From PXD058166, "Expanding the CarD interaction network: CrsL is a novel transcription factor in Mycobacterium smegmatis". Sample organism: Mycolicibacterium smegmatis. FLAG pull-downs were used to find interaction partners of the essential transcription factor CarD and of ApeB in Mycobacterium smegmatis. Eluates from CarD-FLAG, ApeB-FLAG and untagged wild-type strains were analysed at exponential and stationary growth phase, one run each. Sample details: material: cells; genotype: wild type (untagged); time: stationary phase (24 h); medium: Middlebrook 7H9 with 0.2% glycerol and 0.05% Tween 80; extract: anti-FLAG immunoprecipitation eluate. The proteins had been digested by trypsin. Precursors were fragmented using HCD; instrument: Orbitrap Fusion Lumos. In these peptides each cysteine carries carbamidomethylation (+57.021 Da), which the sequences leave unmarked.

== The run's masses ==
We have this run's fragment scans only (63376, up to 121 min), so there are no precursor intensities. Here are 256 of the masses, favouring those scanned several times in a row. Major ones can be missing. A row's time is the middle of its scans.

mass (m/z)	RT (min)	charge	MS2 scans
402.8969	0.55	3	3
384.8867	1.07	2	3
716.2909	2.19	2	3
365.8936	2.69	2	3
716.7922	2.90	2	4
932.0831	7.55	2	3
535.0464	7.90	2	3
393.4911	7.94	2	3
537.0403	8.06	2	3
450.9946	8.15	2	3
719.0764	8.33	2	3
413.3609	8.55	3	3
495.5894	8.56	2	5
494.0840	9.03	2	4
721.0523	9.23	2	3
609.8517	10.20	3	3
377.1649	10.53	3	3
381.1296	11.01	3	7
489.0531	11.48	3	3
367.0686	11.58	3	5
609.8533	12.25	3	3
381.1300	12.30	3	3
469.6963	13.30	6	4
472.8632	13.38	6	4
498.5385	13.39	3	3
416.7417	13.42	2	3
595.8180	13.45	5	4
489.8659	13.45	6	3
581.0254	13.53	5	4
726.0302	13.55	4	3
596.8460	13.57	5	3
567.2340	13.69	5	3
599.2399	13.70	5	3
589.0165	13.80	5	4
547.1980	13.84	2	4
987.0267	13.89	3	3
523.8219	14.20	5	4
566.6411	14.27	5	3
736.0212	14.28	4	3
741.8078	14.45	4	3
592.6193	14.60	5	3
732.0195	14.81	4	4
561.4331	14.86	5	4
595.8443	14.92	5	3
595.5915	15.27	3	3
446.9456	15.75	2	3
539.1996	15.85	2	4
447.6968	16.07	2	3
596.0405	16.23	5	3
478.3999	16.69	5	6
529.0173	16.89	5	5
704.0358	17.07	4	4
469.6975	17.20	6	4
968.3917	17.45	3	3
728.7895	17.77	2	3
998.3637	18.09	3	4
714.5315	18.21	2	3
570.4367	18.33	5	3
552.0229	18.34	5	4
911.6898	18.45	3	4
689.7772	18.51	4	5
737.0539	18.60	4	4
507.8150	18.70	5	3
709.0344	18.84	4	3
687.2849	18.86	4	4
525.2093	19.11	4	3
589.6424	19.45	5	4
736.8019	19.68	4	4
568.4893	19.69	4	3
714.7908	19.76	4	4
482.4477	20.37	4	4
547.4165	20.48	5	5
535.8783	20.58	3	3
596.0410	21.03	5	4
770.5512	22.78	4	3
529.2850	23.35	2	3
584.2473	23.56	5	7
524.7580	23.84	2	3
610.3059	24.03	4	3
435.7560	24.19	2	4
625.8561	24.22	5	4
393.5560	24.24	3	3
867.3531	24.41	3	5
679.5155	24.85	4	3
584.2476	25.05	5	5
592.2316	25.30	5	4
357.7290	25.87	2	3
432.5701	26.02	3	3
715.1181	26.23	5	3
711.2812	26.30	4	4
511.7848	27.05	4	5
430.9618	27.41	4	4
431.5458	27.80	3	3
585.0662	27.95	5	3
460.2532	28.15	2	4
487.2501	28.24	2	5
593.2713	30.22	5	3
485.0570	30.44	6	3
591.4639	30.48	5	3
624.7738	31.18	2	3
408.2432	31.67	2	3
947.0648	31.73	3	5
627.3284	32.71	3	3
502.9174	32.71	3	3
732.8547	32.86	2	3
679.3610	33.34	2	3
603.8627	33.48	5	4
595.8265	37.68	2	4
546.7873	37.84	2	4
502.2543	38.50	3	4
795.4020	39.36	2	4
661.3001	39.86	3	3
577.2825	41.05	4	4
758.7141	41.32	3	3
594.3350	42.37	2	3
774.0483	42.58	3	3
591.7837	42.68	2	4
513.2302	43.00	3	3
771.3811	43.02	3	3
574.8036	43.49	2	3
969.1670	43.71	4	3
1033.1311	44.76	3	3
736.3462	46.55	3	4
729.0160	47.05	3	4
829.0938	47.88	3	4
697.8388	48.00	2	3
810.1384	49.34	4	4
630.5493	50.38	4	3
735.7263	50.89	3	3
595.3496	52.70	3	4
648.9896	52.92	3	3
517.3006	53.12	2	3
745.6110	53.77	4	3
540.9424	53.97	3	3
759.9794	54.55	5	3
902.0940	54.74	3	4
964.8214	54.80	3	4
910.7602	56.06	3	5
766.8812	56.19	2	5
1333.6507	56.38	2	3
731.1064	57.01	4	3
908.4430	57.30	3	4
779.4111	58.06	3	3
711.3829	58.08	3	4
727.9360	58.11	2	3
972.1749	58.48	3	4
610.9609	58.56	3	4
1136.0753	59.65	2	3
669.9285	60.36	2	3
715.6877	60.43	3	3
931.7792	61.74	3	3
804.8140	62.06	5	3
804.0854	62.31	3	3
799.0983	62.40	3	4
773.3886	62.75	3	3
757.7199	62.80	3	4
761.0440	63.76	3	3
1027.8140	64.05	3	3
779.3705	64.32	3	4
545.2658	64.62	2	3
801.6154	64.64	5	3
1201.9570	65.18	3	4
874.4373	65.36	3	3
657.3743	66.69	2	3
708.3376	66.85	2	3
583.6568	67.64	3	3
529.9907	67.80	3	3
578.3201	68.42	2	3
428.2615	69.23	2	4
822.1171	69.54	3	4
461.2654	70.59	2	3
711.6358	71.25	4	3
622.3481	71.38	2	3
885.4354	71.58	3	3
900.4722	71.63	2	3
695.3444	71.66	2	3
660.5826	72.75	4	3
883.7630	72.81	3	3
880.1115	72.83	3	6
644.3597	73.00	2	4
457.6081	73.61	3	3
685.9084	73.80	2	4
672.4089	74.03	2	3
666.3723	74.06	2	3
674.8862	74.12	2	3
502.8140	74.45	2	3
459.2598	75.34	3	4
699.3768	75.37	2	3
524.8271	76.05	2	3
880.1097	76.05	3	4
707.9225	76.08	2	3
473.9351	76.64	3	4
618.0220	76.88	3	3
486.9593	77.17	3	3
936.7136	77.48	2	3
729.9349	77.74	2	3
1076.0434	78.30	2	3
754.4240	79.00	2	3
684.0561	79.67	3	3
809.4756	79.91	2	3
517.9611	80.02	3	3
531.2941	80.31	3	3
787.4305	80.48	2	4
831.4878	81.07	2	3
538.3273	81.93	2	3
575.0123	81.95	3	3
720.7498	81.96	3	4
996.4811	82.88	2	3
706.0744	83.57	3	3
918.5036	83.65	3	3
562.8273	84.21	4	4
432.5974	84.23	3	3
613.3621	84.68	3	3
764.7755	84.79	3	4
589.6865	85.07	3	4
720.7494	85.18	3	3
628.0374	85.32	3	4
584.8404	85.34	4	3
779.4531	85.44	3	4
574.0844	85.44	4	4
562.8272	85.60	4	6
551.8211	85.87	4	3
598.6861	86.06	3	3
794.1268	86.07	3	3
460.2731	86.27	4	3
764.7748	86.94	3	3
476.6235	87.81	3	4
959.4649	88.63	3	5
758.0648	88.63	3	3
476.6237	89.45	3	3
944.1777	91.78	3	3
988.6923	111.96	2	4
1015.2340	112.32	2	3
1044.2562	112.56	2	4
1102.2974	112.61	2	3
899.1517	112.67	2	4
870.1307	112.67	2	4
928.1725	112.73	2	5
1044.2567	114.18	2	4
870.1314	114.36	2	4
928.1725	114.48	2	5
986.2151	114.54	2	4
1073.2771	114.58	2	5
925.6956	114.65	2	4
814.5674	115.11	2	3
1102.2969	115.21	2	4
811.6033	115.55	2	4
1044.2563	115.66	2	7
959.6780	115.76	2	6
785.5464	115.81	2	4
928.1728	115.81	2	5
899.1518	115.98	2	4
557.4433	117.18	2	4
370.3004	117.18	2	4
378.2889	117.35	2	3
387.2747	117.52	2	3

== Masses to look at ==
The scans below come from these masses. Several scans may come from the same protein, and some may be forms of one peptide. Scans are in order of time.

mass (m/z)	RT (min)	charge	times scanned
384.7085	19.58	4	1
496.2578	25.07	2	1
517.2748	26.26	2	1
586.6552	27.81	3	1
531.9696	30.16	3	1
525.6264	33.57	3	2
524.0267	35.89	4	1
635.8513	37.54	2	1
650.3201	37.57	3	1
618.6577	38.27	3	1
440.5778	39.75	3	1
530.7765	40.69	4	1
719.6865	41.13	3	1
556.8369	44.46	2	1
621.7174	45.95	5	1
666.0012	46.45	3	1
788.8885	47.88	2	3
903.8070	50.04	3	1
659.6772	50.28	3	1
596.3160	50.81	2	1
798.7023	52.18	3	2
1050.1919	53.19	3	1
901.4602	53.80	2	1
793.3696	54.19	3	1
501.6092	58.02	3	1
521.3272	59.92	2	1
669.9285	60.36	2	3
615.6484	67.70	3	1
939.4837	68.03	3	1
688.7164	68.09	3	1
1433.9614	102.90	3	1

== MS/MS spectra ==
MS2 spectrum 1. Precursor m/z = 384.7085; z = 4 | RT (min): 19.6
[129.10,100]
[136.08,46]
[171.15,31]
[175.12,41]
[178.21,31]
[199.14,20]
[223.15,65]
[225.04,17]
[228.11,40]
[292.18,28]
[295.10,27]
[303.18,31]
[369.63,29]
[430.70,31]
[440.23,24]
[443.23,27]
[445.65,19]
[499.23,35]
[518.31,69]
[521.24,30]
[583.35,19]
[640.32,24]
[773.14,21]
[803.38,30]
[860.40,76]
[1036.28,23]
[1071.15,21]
Peak labels: {"175.12": "y1", "303.18": "y3", "440.23": "y4", "640.32": "y6", "803.38": "y7", "860.40": "y8", "430.70": "y8++", "499.23": "y9++", "129.10": "a2", "171.15": "internal VV-CO", "199.14": "internal VV", "136.08": "imm Y"}
Likeliest peptide: GVVVLAHGYAEHAGR (high)

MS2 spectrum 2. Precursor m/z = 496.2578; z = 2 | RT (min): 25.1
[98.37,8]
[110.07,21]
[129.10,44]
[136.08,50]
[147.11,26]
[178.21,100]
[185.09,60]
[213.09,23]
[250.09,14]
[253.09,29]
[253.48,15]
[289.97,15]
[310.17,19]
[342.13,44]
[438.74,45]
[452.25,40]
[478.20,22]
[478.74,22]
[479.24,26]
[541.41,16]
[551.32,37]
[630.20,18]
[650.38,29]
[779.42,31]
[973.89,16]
Peak labels: {"147.11": "y1", "310.17": "y2", "452.25": "y4", "551.32": "y5", "650.38": "y6", "779.42": "y7", "438.74": "y8++", "213.09": "b2", "342.13": "b3", "129.10": "y1-H2O", "185.09": "a2", "136.08": "imm Y"}
Likeliest peptide: DPEVVAAYK (high)

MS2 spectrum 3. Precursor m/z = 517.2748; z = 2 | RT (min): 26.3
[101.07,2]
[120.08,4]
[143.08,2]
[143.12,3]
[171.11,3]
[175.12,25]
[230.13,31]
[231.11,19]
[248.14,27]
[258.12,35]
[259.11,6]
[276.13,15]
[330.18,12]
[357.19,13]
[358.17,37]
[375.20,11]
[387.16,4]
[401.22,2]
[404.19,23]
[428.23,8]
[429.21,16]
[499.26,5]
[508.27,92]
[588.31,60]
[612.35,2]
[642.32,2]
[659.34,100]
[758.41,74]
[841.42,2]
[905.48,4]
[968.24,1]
Peak labels: {"175.12": "y1", "404.19": "y3", "588.31": "y5", "659.34": "y6", "330.18": "y6++", "758.41": "y7", "905.48": "y8", "276.13": "b2", "375.20": "b3", "387.16": "y3-NH3", "642.32": "y6-NH3", "258.12": "b2-H2O", "259.11": "b2-NH3", "357.19": "b3-H2O", "358.17": "b3-NH3", "428.23": "b4-H2O", "429.21": "b4-NH3", "499.26": "b5-H2O", "612.35": "b6-H2O", "841.42": "b8-H2O", "101.07": "a1", "248.14": "a2", "508.27": "p-H2O++", "143.08": "internal AA", "143.12": "internal VA-CO", "171.11": "internal VA", "120.08": "imm F"}
Likeliest peptide: QFVAAINDR (high)

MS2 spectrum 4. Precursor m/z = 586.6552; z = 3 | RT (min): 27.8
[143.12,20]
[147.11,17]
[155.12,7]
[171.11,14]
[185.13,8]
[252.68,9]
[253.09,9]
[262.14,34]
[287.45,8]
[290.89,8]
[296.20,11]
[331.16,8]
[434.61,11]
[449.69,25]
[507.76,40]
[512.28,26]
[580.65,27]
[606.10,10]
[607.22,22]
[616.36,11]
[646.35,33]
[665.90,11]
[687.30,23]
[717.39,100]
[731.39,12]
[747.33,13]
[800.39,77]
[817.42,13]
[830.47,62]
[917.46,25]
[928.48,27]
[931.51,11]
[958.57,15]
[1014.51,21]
Peak labels: {"646.35": "y5", "717.39": "y6", "830.47": "y7", "958.57": "y8", "687.30": "b6", "800.39": "b7", "928.48": "b8", "512.28": "b9-H2O++", "580.65": "p-H2O+++", "185.13": "internal AL"}
Likeliest peptide: ETDRNALKIAETQLR (fairly high)
Probably co-isolated: AVLKVHSQGKPIAPDADLDGLAK [z=4] - y1 147.11, b2 171.11, y6 616.36, y7 731.39, y9 917.46, y10 1014.51

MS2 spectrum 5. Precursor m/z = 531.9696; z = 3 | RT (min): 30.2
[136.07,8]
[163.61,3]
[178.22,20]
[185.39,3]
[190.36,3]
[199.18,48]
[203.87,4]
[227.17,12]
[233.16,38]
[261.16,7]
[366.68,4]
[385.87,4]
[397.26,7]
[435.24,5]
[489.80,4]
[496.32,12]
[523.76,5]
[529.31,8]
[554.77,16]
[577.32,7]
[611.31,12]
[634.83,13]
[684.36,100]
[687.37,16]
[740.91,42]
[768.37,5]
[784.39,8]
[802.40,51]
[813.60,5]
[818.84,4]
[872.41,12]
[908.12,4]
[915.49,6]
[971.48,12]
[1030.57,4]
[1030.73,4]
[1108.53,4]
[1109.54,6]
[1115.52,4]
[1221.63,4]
Peak labels: {"397.26": "y3", "496.32": "y4", "577.32": "y10++", "634.83": "y11++", "684.36": "y12++", "740.91": "y13++", "227.17": "b2", "199.18": "a2"}
Likeliest peptide: LLVDRVASEDVHLK (fairly high)

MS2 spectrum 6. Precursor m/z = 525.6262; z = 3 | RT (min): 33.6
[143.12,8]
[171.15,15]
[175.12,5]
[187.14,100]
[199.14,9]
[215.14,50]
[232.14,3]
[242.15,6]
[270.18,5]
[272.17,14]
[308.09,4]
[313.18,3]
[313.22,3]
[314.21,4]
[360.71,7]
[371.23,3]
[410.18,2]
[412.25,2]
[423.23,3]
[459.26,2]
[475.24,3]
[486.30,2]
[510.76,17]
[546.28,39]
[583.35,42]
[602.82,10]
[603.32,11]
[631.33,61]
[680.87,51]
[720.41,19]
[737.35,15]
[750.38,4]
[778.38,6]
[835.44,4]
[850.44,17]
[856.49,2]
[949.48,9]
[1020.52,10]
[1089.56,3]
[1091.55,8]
Peak labels: {"175.12": "y1", "272.17": "y2", "486.30": "y4", "583.35": "y5", "720.41": "y6", "360.71": "y6++", "835.44": "y7", "949.48": "y8", "475.24": "y8++", "1020.52": "y9", "510.76": "y9++", "1091.55": "y10", "546.28": "y10++", "602.82": "y11++", "631.33": "y12++", "680.87": "y13++", "215.14": "b2", "314.21": "b3", "371.23": "b4", "1089.56": "b11", "187.14": "a2", "242.15": "internal GIA", "270.18": "internal LVG", "313.18": "internal GIAA", "603.32": "y11++ isotope"}
Likeliest peptide: TLVGIAANDHPTLPR (high)

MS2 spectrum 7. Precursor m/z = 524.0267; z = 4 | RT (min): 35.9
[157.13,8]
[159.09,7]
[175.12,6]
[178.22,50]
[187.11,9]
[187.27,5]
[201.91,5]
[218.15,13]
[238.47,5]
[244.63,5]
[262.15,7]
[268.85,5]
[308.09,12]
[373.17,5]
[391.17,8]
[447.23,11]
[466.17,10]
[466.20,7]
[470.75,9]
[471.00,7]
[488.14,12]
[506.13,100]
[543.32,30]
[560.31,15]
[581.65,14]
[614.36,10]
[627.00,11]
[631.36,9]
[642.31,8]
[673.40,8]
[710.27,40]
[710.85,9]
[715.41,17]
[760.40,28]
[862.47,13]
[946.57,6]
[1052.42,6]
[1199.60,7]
Peak labels: {"175.12": "y1", "262.15": "y2", "447.23": "y4", "560.31": "y5", "673.40": "y6", "627.00": "y16+++", "710.85": "b12++", "187.11": "a2"}
Likeliest peptide: DVHYIVRDDAVHLINASR (fairly high)

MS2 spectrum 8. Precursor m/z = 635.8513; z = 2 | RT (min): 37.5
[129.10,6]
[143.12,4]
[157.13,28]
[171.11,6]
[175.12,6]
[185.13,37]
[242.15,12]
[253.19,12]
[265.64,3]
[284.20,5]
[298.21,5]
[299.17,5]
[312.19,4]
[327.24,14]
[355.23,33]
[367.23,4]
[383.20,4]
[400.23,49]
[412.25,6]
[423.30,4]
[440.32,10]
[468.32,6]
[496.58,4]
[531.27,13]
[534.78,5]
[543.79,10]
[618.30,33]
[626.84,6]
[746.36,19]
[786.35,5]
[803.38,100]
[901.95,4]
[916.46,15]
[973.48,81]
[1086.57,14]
Peak labels: {"175.12": "y1", "400.23": "y3", "531.27": "y4", "618.30": "y5", "746.36": "y6", "803.38": "y7", "916.46": "y8", "973.48": "y9", "1086.57": "y10", "543.79": "y10++", "185.13": "b2", "298.21": "b3", "355.23": "b4", "468.32": "b5", "383.20": "y3-NH3", "786.35": "y7-NH3", "534.78": "y10-H2O++", "157.13": "a2", "327.24": "a4", "440.32": "a5", "626.84": "p-H2O++", "143.12": "internal IG-CO", "171.11": "internal IG", "284.20": "internal LIG", "299.17": "internal LGQ"}
Likeliest peptide: ALIGLGQSMPQR (high)

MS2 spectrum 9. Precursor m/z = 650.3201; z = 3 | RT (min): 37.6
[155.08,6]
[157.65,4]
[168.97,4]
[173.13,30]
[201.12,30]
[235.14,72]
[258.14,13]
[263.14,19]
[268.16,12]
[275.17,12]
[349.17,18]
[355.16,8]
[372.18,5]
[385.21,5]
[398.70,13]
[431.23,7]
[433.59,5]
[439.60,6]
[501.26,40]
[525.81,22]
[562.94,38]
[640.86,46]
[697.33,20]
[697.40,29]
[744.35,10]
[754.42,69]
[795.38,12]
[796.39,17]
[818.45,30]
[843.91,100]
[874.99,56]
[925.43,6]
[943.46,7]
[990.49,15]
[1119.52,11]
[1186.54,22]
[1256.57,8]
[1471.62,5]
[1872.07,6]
Peak labels: {"275.17": "y2", "501.26": "y4", "744.35": "y6", "990.49": "y8", "1119.52": "y9", "1256.57": "y10", "795.38": "y13++", "843.91": "y14++", "562.94": "y14+++", "925.43": "y15++", "263.14": "b2", "258.14": "y2-NH3", "235.14": "a2", "268.16": "internal PGL", "355.16": "internal PEQ", "431.23": "internal YPGL", "697.33": "internal PGLYHE"}
Likeliest peptide: VYPGLYHEVFNEPEQK (high)

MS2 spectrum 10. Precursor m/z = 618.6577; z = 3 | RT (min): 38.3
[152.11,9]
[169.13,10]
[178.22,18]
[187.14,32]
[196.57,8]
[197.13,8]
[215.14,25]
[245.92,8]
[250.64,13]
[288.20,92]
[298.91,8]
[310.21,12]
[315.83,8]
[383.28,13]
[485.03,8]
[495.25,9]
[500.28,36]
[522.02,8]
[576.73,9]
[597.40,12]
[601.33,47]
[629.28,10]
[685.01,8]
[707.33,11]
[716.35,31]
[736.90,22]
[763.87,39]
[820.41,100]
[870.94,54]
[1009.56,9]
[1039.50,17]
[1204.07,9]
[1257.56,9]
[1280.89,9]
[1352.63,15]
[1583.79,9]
Peak labels: {"288.20": "y2", "500.28": "y4", "250.64": "y4++", "601.33": "y5", "716.35": "y6", "1257.56": "y11", "629.28": "y11++", "707.33": "y12++", "763.87": "y13++", "820.41": "y14++", "870.94": "y15++", "215.14": "b2", "597.40": "b5", "1009.56": "b9", "197.13": "b2-H2O", "310.21": "b3-H2O", "187.14": "a2", "383.28": "internal LLR"}
Likeliest peptide: LTLLRPADEEDTPDLR (high)

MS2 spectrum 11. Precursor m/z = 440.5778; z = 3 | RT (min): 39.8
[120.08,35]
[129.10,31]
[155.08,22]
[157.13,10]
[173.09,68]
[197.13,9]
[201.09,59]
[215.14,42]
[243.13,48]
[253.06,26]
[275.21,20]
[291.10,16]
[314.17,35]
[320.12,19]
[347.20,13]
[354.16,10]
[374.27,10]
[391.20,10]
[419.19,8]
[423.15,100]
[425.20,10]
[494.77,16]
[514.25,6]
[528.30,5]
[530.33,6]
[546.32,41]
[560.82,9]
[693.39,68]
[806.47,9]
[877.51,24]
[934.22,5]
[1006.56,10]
Peak labels: {"275.21": "y2", "374.27": "y3", "546.32": "y5", "693.39": "y6", "347.20": "y6++", "806.47": "y7", "877.51": "y8", "1006.56": "y9", "201.09": "b2", "314.17": "b3", "514.25": "b5", "129.10": "y1-H2O", "494.77": "y9-H2O++", "425.20": "b4-H2O", "173.09": "a2", "215.14": "internal EL-CO", "243.13": "internal EL", "320.12": "internal FGD", "419.19": "internal FGDV", "120.08": "imm F"}
Likeliest peptide: AELEAIFGDVKK (high)

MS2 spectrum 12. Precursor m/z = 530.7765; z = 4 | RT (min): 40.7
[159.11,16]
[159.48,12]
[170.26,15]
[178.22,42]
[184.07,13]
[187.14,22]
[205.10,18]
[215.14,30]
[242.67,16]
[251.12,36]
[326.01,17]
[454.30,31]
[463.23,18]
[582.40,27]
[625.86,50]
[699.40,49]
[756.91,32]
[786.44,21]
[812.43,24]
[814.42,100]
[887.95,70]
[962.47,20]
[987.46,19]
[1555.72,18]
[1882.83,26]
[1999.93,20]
Peak labels: {"454.30": "y4", "582.40": "y5", "625.86": "y12++", "699.40": "y13++", "756.91": "y14++", "814.42": "y15++", "887.95": "y16++", "215.14": "b2", "187.14": "a2"}
Likeliest peptide: LTMFDDFGGRVPSDKPPIK (fairly high)

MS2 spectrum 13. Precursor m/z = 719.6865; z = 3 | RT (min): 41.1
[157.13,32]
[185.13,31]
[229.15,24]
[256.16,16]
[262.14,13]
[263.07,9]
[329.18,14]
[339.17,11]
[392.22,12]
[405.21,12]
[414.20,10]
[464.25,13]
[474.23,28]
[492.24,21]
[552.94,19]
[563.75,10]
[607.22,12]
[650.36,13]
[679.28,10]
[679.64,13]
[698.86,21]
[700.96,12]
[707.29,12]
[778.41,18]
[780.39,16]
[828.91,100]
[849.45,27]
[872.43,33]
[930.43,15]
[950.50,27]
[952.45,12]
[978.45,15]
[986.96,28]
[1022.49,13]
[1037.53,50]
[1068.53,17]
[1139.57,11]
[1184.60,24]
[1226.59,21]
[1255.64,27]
Peak labels: {"405.21": "y3", "1068.53": "y9", "1139.57": "y10", "1226.59": "y11", "698.86": "y13++", "780.39": "y14++", "828.91": "y15++", "872.43": "y16++", "986.96": "y18++", "1022.49": "y19++", "185.13": "b2", "414.20": "b4", "978.45": "y18-NH3++", "157.13": "a2", "329.18": "internal GLSA"}
Likeliest peptide: LANDSPYGLSASVFSKDTER (high)
Probably co-isolated: AIAFSTAQYQLAR [z=2] - b3 256.16, y5 650.36, y6 778.41, y7 849.45, y8 950.50, y9 1037.53, y10 1184.60, y11 1255.64

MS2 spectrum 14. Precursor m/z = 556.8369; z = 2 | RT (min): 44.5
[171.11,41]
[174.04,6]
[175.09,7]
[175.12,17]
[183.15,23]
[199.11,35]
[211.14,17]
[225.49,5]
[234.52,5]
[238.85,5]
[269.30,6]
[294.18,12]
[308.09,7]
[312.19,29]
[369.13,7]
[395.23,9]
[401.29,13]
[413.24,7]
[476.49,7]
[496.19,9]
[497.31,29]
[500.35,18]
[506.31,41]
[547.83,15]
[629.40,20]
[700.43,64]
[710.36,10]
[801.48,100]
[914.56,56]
Peak labels: {"175.12": "y1", "401.29": "y3", "500.35": "y4", "629.40": "y5", "700.43": "y6", "801.48": "y7", "914.56": "y8", "506.31": "y9++", "199.11": "b2", "312.19": "b3", "413.24": "b4", "497.31": "y9-H2O++", "294.18": "b3-H2O", "395.23": "b4-H2O", "171.11": "a2", "547.83": "p-H2O++", "183.15": "internal PL-CO", "211.14": "internal PL"}
Likeliest peptide: TPLTAEVLLR (high)

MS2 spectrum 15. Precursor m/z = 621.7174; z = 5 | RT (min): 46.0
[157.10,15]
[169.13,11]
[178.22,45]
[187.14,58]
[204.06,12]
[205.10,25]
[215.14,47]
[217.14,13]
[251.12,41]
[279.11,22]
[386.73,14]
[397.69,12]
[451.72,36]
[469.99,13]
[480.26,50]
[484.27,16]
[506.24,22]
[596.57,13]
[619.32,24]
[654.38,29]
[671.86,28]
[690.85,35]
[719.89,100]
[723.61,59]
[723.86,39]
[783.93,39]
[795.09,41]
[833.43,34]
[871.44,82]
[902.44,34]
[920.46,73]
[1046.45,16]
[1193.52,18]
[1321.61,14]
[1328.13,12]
Peak labels: {"506.24": "y4", "619.32": "y5", "902.44": "y8", "451.72": "y8++", "719.89": "y13++", "480.26": "y13+++", "783.93": "y14++", "871.44": "y24+++", "920.46": "y25+++", "215.14": "b2", "187.14": "a2", "251.12": "internal MF-CO", "279.11": "internal MF"}
Likeliest peptide: LTMFDDFGGRVPSDKPPIKTPGELAMER (fairly high)

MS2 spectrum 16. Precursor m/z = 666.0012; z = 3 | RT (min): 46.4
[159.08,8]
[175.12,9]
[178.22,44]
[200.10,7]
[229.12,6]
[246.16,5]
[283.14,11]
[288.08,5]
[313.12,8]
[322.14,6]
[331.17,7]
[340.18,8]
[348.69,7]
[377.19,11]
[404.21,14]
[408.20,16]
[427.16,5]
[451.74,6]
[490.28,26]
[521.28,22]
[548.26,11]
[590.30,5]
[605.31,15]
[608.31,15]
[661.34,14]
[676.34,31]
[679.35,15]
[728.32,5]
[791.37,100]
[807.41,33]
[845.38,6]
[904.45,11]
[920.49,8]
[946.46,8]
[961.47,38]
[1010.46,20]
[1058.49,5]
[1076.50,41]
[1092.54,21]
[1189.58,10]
Peak labels: {"175.12": "y1", "246.16": "y2", "377.19": "y3", "490.28": "y4", "605.31": "y5", "676.34": "y6", "791.37": "y7", "904.45": "y8", "961.47": "y9", "1076.50": "y10", "1189.58": "y11", "408.20": "b5", "521.28": "b6", "608.31": "b7", "679.35": "b8", "340.18": "b8++", "807.41": "b9", "404.21": "b9++", "920.49": "b10", "1092.54": "b12", "1058.49": "y10-H2O", "590.30": "b7-H2O", "661.34": "b8-H2O", "331.17": "b8-H2O++", "451.74": "b10-H2O++", "159.08": "internal SA", "200.10": "internal AQ", "229.12": "internal LD"}
Likeliest peptide: GAHAAISAQLDGIDADLMAR (high)

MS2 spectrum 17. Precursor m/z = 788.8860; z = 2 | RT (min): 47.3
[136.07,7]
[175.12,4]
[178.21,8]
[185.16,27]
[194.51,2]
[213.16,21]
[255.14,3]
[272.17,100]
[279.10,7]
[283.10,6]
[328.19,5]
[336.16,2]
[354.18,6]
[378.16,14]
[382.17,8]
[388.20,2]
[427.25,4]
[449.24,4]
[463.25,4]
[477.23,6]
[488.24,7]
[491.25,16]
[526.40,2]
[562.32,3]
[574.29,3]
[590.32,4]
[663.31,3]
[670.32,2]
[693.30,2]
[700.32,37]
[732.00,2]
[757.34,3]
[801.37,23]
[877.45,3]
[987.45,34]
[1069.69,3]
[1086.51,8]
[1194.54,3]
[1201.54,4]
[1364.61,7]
Peak labels: {"175.12": "y1", "272.17": "y2", "488.24": "y4", "700.32": "y6", "801.37": "y7", "987.45": "y8", "1086.51": "y9", "1201.54": "y10", "1364.61": "y11", "213.16": "b2", "491.25": "b4", "590.32": "b5", "877.45": "b7", "255.14": "y2-NH3", "185.16": "a2", "463.25": "a4", "562.32": "a5", "279.10": "internal YD", "378.16": "internal VYD", "477.23": "internal VYDV", "136.07": "imm Y"}
Likeliest peptide: IVYDVWTPDTDPR (high)

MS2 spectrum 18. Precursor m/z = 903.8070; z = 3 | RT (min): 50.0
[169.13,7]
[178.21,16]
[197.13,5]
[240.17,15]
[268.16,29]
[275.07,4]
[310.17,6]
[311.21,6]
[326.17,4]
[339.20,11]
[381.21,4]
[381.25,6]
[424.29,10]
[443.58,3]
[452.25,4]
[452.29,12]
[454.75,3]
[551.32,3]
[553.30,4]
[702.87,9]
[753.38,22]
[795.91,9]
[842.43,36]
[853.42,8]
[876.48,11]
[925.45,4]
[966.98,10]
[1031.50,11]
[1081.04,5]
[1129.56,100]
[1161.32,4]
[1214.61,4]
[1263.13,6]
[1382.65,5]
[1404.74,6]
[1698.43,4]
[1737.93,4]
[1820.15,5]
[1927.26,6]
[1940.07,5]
Relative to scan 2, the neutral mass is about 1717.90 Da heavier. Shared peaks include scan 2's y2, y4 and y5.
Peak labels: {"310.17": "y2", "381.21": "y3", "452.25": "y4", "551.32": "y5", "876.48": "y8", "1404.74": "y13", "702.87": "y13++", "795.91": "y15++", "853.42": "y16++", "966.98": "y18++", "1031.50": "y19++", "1081.04": "y20++", "1129.56": "y21++", "1214.61": "y23++", "1263.13": "y24++", "842.43": "y24+++", "339.20": "b4", "452.29": "b5", "311.21": "a4", "424.29": "a5", "169.13": "internal PV-CO", "197.13": "internal PV", "268.16": "internal PGI", "326.17": "internal PVE", "553.30": "internal PVENL"}
Likeliest peptide: LAPGIPVENLDADAVSRDPEVVAAYK (high)

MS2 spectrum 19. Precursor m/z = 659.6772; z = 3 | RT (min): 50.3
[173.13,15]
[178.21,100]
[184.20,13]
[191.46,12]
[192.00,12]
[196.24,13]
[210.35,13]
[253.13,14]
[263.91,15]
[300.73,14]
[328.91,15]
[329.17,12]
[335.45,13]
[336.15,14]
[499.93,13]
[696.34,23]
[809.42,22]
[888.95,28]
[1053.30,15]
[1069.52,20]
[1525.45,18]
Peak labels: {"696.34": "y5", "809.42": "y6", "888.95": "y16++", "1069.52": "b11", "173.13": "a2"}
Likeliest peptide: TVDGRDPISGAVLWTYAR (low)

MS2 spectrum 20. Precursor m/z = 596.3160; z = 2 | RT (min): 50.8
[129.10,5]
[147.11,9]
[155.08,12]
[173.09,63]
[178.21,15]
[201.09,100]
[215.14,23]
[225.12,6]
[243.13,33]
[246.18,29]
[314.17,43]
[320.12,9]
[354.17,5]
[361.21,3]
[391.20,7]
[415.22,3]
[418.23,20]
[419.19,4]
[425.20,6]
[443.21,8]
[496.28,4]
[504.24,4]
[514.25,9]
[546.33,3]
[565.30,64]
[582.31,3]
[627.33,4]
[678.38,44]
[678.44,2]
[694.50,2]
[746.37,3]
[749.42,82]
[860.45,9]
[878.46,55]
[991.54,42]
Relative to scan 11, the neutral mass is about 128.09 Da lighter. The peaks in common include that scan's b2, b3 and b5. Shifted by that mass: that scan's y2 to 147.11 (y1 here), y3 to 246.18 (y2 here), y5 to 418.23 (y4 here), y6 to 565.30 (y5 here), y7 to 678.38 (y6 here).
Peak labels: {"147.11": "y1", "246.18": "y2", "361.21": "y3", "418.23": "y4", "565.30": "y5", "678.38": "y6", "749.42": "y7", "878.46": "y8", "991.54": "y9", "496.28": "y9++", "201.09": "b2", "314.17": "b3", "443.21": "b4", "514.25": "b5", "627.33": "b6", "129.10": "y1-H2O", "860.45": "y8-H2O", "425.20": "b4-H2O", "173.09": "a2", "415.22": "a4", "215.14": "internal EL-CO", "225.12": "internal EL-H2O", "243.13": "internal EL", "320.12": "internal FGD", "419.19": "internal FGDV"}
Likeliest peptide: AELEAIFGDVK (high)

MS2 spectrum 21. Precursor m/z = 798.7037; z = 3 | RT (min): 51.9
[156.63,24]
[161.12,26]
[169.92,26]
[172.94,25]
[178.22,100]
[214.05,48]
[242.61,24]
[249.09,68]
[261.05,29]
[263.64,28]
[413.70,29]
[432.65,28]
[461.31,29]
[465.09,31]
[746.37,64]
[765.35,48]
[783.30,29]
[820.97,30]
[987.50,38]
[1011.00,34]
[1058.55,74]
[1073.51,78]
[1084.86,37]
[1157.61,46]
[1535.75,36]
Peak labels: {"746.37": "y6", "987.50": "y8", "1058.55": "y9", "1157.61": "y10", "1073.51": "y19++", "249.09": "b2"}
Likeliest peptide: TM[Oxidation]GTQADYSHEVAQIIDDEVR (fairly high)

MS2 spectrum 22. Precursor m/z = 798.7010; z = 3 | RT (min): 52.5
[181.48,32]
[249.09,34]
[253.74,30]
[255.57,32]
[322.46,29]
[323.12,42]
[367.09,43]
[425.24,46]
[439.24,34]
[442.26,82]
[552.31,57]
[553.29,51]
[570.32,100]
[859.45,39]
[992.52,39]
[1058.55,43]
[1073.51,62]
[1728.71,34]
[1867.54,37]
Same precursor as scan 21. Shared peaks include scan 21's b2, y9 and y19++.
Peak labels: {"859.45": "y7", "1058.55": "y9", "1073.51": "y19++", "249.09": "b2"}
Likeliest peptide: TM[Oxidation]GTQADYSHEVAQIIDDEVR (low)

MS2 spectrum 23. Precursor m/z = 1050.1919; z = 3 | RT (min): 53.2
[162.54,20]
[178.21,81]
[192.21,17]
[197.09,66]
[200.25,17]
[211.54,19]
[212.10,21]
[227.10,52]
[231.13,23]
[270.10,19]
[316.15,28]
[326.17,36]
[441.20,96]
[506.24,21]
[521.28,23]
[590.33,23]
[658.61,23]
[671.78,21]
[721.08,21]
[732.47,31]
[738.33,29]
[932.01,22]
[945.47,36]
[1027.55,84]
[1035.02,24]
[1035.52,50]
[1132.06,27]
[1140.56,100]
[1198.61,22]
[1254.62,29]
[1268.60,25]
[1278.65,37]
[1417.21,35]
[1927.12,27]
Peak labels: {"1027.55": "y11", "1278.65": "y13", "1035.02": "y21++", "1140.56": "y23++", "1254.62": "y25++", "1417.21": "y28++", "316.15": "b3", "1132.06": "y23-NH3++", "197.09": "b2-H2O", "738.33": "b7-H2O", "326.17": "internal PEV", "441.20": "internal PEVD", "1035.52": "y21++ isotope"}
Likeliest peptide: [Acetyl]-TATPEVDLPNPYTGTGTIHNPATGAVAGEVR (low)

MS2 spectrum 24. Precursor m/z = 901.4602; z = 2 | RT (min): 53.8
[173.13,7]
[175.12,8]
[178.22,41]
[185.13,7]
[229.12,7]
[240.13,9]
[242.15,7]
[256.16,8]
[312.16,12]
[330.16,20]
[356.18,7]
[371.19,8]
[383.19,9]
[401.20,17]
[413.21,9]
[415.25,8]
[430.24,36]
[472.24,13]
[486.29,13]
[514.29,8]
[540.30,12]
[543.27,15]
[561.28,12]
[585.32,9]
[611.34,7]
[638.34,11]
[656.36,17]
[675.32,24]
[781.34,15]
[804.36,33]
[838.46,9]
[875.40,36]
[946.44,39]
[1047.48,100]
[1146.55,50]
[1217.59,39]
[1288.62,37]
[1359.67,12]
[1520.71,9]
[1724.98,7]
Peak labels: {"175.12": "y1", "430.24": "y4", "561.28": "y5", "675.32": "y6", "804.36": "y7", "875.40": "y8", "946.44": "y9", "1047.48": "y10", "1146.55": "y11", "1217.59": "y12", "1288.62": "y13", "1359.67": "y14", "330.16": "b3", "514.29": "b5", "585.32": "b6", "656.36": "b7", "413.21": "y4-NH3", "543.27": "y5-H2O", "312.16": "b3-H2O", "638.34": "b7-H2O", "838.46": "b9-H2O", "486.29": "a5", "185.13": "internal LA", "229.12": "internal DL", "242.15": "internal AAV", "256.16": "internal LAA", "371.19": "internal DLAA", "401.20": "internal TDLA"}
Likeliest peptide: LTDLAAAVTAAENMPSAR (high)

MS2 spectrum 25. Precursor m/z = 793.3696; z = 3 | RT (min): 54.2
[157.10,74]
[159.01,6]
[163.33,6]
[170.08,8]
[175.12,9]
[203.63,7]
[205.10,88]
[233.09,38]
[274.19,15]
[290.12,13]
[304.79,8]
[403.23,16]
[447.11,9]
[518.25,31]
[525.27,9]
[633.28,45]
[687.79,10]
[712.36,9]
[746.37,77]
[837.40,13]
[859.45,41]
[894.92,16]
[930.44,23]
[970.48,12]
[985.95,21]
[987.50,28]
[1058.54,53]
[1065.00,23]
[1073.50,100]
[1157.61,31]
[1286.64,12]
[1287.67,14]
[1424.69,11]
Relative to scan 21, the neutral mass is about 16.00 Da lighter. Shared peaks include that scan's y6, y8, y9, y10 and y19++. Shifted by that mass: that scan's b2 to 233.09.
Peak labels: {"175.12": "y1", "274.19": "y2", "403.23": "y3", "518.25": "y4", "633.28": "y5", "746.37": "y6", "859.45": "y7", "987.50": "y8", "1058.54": "y9", "1157.61": "y10", "1286.64": "y11", "712.36": "y12++", "837.40": "y14++", "894.92": "y15++", "930.44": "y16++", "1073.50": "y19++", "233.09": "b2", "290.12": "b3", "970.48": "y8-NH3", "985.95": "y17-NH3++", "687.79": "b13-NH3++", "205.10": "a2"}
Likeliest peptide: TMGTQADYSHEVAQIIDDEVR (high)

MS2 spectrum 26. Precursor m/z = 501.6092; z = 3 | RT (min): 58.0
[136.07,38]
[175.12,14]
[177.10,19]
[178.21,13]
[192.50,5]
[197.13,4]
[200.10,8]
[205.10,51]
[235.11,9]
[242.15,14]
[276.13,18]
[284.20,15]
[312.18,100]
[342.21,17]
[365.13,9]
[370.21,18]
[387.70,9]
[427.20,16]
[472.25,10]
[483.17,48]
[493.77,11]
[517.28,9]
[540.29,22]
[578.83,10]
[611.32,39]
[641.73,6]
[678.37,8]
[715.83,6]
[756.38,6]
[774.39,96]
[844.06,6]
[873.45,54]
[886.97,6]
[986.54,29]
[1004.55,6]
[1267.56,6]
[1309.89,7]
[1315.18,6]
Peak labels: {"175.12": "y1", "312.18": "y2", "427.20": "y3", "540.29": "y4", "611.32": "y5", "774.39": "y6", "387.70": "y6++", "873.45": "y7", "986.54": "y8", "493.77": "y8++", "578.83": "y10++", "678.37": "y13++", "205.10": "b2", "276.13": "b3", "517.28": "b6", "756.38": "y6-H2O", "177.10": "a2", "200.10": "internal GAA", "235.11": "internal YA", "242.15": "internal AGL", "284.20": "internal GLL", "136.07": "imm Y"}
Likeliest peptide: FGAAGLLVYALDHR (high)

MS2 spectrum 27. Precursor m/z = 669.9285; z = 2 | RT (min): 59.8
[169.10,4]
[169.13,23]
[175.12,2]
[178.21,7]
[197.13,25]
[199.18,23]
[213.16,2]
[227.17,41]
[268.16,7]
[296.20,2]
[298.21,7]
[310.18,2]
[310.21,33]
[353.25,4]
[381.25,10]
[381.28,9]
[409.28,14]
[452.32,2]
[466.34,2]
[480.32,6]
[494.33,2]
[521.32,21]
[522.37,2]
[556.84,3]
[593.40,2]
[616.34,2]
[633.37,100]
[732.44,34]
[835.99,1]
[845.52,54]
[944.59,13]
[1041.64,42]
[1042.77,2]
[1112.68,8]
Peak labels: {"175.12": "y1", "633.37": "y5", "732.44": "y6", "845.52": "y7", "944.59": "y8", "1041.64": "y9", "521.32": "y9++", "1112.68": "y10", "556.84": "y10++", "227.17": "b2", "298.21": "b3", "494.33": "b5", "616.34": "y5-NH3", "199.18": "a2", "466.34": "a5", "169.10": "internal AP", "169.13": "internal PV-CO", "197.13": "internal PV", "213.16": "internal VL", "268.16": "internal APV", "296.20": "internal VPV", "310.21": "internal PVL", "381.25": "internal LAPV", "409.28": "internal PVLV"}
Likeliest peptide: LLAPVLVPVVYR (high)

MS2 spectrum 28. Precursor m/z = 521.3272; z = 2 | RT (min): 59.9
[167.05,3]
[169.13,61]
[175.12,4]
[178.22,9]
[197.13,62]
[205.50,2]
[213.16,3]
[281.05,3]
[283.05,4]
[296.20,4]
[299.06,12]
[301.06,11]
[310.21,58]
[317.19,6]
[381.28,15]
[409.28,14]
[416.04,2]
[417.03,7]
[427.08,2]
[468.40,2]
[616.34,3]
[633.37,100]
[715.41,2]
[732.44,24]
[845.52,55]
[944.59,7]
Relative to scan 27, the neutral mass is about 297.20 Da lighter. Shared peaks include scan 27's y1, y5, y6, y7 and y8. Moved by the same mass: that scan's b5 to 197.13 (b2 here).
Peak labels: {"175.12": "y1", "633.37": "y5", "317.19": "y5++", "732.44": "y6", "845.52": "y7", "944.59": "y8", "197.13": "b2", "310.21": "b3", "409.28": "b4", "616.34": "y5-NH3", "715.41": "y6-NH3", "169.13": "a2", "381.28": "a4", "213.16": "internal VL", "296.20": "internal VPV"}
Likeliest peptide: PVLVPVVYR (high)

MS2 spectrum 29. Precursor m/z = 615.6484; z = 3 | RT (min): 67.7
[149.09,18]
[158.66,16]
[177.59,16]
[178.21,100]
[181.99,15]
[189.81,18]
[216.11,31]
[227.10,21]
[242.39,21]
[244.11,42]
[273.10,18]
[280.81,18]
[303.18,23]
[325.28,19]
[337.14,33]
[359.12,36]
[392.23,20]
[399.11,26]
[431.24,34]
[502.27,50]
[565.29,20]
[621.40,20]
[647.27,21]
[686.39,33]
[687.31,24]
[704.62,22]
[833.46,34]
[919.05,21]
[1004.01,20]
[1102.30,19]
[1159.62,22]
Peak labels: {"303.18": "y3", "431.24": "y4", "502.27": "y5", "686.39": "y7", "833.46": "y8", "244.11": "b2", "687.31": "b7", "216.11": "a2"}
Likeliest peptide: GWLDSGAPEVFALAQGAR (fairly high)

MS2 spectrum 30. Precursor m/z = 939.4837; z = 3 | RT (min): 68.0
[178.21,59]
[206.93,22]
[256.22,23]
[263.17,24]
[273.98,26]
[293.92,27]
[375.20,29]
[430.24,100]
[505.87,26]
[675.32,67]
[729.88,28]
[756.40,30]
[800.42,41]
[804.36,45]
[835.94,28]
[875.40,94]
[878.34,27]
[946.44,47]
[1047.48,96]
Relative to scan 24, the neutral mass is about 1014.52 Da heavier. The peaks in common include that scan's y4, y6, y7, y8, y9 and y10.
Peak labels: {"430.24": "y4", "675.32": "y6", "804.36": "y7", "875.40": "y8", "946.44": "y9", "1047.48": "y10", "375.20": "b3", "800.42": "b15++", "835.94": "b16++", "756.40": "b14-NH3++"}
Likeliest peptide: QFVAAINDRLTDLAAAVTAAENMPSAR (fairly high)

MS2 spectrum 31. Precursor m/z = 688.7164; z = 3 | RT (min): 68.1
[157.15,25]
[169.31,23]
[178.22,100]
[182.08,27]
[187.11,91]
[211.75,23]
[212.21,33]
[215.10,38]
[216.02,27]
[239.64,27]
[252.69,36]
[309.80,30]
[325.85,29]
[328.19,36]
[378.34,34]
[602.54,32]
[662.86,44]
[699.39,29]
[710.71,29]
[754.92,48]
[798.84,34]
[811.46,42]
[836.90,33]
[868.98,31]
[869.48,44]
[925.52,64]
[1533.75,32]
Peak labels: {"662.86": "y11++", "754.92": "y13++", "811.46": "y14++", "868.98": "y15++", "925.52": "y16++", "215.10": "b2", "328.19": "b3", "187.11": "a2", "869.48": "y15++ isotope"}
Likeliest peptide: DVLDILAGELLEKETLHR (fairly high)

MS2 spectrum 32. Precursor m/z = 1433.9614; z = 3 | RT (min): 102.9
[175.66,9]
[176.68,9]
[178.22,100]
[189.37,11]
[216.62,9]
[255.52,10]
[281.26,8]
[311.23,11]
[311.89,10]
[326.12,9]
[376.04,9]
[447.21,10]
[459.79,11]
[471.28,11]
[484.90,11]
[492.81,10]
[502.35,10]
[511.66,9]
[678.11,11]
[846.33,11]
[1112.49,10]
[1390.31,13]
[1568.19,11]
Peak labels: no assignments
Likeliest peptide: no peptide assigned

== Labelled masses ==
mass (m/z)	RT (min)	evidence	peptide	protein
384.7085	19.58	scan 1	GVVVLAHGYAEHAGR	MSMEG_0220
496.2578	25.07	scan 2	DPEVVAAYK	MSMEG_0220
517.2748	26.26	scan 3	QFVAAINDR	Uncharacterized protein (A0R659)
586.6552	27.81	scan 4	ETDRNALKIAETQLR	Uncharacterized protein (A0R659)
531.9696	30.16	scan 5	LLVDRVASEDVHLK	MSMEG_0220
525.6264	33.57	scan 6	TLVGIAANDHPTLPR	MSMEG_0220
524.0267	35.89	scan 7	DVHYIVRDDAVHLINASR	secA2
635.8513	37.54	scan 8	ALIGLGQSMPQR	MSMEG_0220
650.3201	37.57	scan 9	VYPGLYHEVFNEPEQK	MSMEG_0220
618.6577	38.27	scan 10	LTLLRPADEEDTPDLR	Uncharacterized protein (A0QTQ7)
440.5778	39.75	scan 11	AELEAIFGDVKK	ftsH
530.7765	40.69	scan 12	LTMFDDFGGRVPSDKPPIK	ftsH
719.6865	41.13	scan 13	LANDSPYGLSASVFSKDTER	Aldehyde dehydrogenase (A0QQV4)
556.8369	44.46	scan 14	TPLTAEVLLR	Aldehyde dehydrogenase (A0QQV4)
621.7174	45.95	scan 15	LTMFDDFGGRVPSDKPPIKTPGELAMER	ftsH
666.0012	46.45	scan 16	GAHAAISAQLDGIDADLMAR	Uncharacterized protein (A0R659)
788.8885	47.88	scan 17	IVYDVWTPDTDPR	MSMEG_0220
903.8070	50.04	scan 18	LAPGIPVENLDADAVSRDPEVVAAYK	MSMEG_0220
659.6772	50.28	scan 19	TVDGRDPISGAVLWTYAR (uncertain)	Uncharacterized protein (A0QTQ7), if the peptide is right
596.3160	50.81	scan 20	AELEAIFGDVK	ftsH
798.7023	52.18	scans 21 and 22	TM[Oxidation]GTQADYSHEVAQIIDDEVR	ftsH
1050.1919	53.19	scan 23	[Acetyl]-TATPEVDLPNPYTGTGTIHNPATGAVAGEVR (uncertain)	Aldehyde dehydrogenase (A0QQV4), if the peptide is right
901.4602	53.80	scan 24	LTDLAAAVTAAENMPSAR	Uncharacterized protein (A0R659)
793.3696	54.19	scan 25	TMGTQADYSHEVAQIIDDEVR	ftsH
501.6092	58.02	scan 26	FGAAGLLVYALDHR	MSMEG_0220
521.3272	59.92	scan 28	PVLVPVVYR	Uncharacterized protein (A0R659)
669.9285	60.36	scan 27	LLAPVLVPVVYR	Uncharacterized protein (A0R659)
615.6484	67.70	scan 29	GWLDSGAPEVFALAQGAR	Aldehyde dehydrogenase (A0QQV4)
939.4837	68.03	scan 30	QFVAAINDRLTDLAAAVTAAENMPSAR	Uncharacterized protein (A0R659)
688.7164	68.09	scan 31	DVLDILAGELLEKETLHR	ftsH
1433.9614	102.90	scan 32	no label	-

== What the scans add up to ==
- Scans 1, 2, 5, 6, 8, 9, 17, 18 and 26: 9 peptides of Monoacylglycerol lipase (MSMEG_0220, A0QNZ7). These scans cover residues 19-46, 54-67, 91-105, 158-183, 200-211 and 237-266 of its 280 residues.
- Scans 3, 4, 16, 24, 27, 28 and 30: 7 peptides of Uncharacterized protein (MSMEG_6434, A0R659). These scans cover residues 59-73, 95-106, 166-192 and 195-214 of its 218 residues.
- Scans 11, 12, 15, 20, 21, 25 and 31: 6 peptides of ATP-dependent zinc metalloprotease FtsH (ftsH, I7GG40). These scans cover residues 539-559, 578-607 and 611-638 of its 770 residues. Scan 22 may belong here too.
- Scans 13, 14 and 29: 3 peptides of Aldehyde dehydrogenase (MSMEG_0889, A0QQV4). These scans cover residues 178-205 and 393-412 of its 509 residues. Scan 23 may belong here too.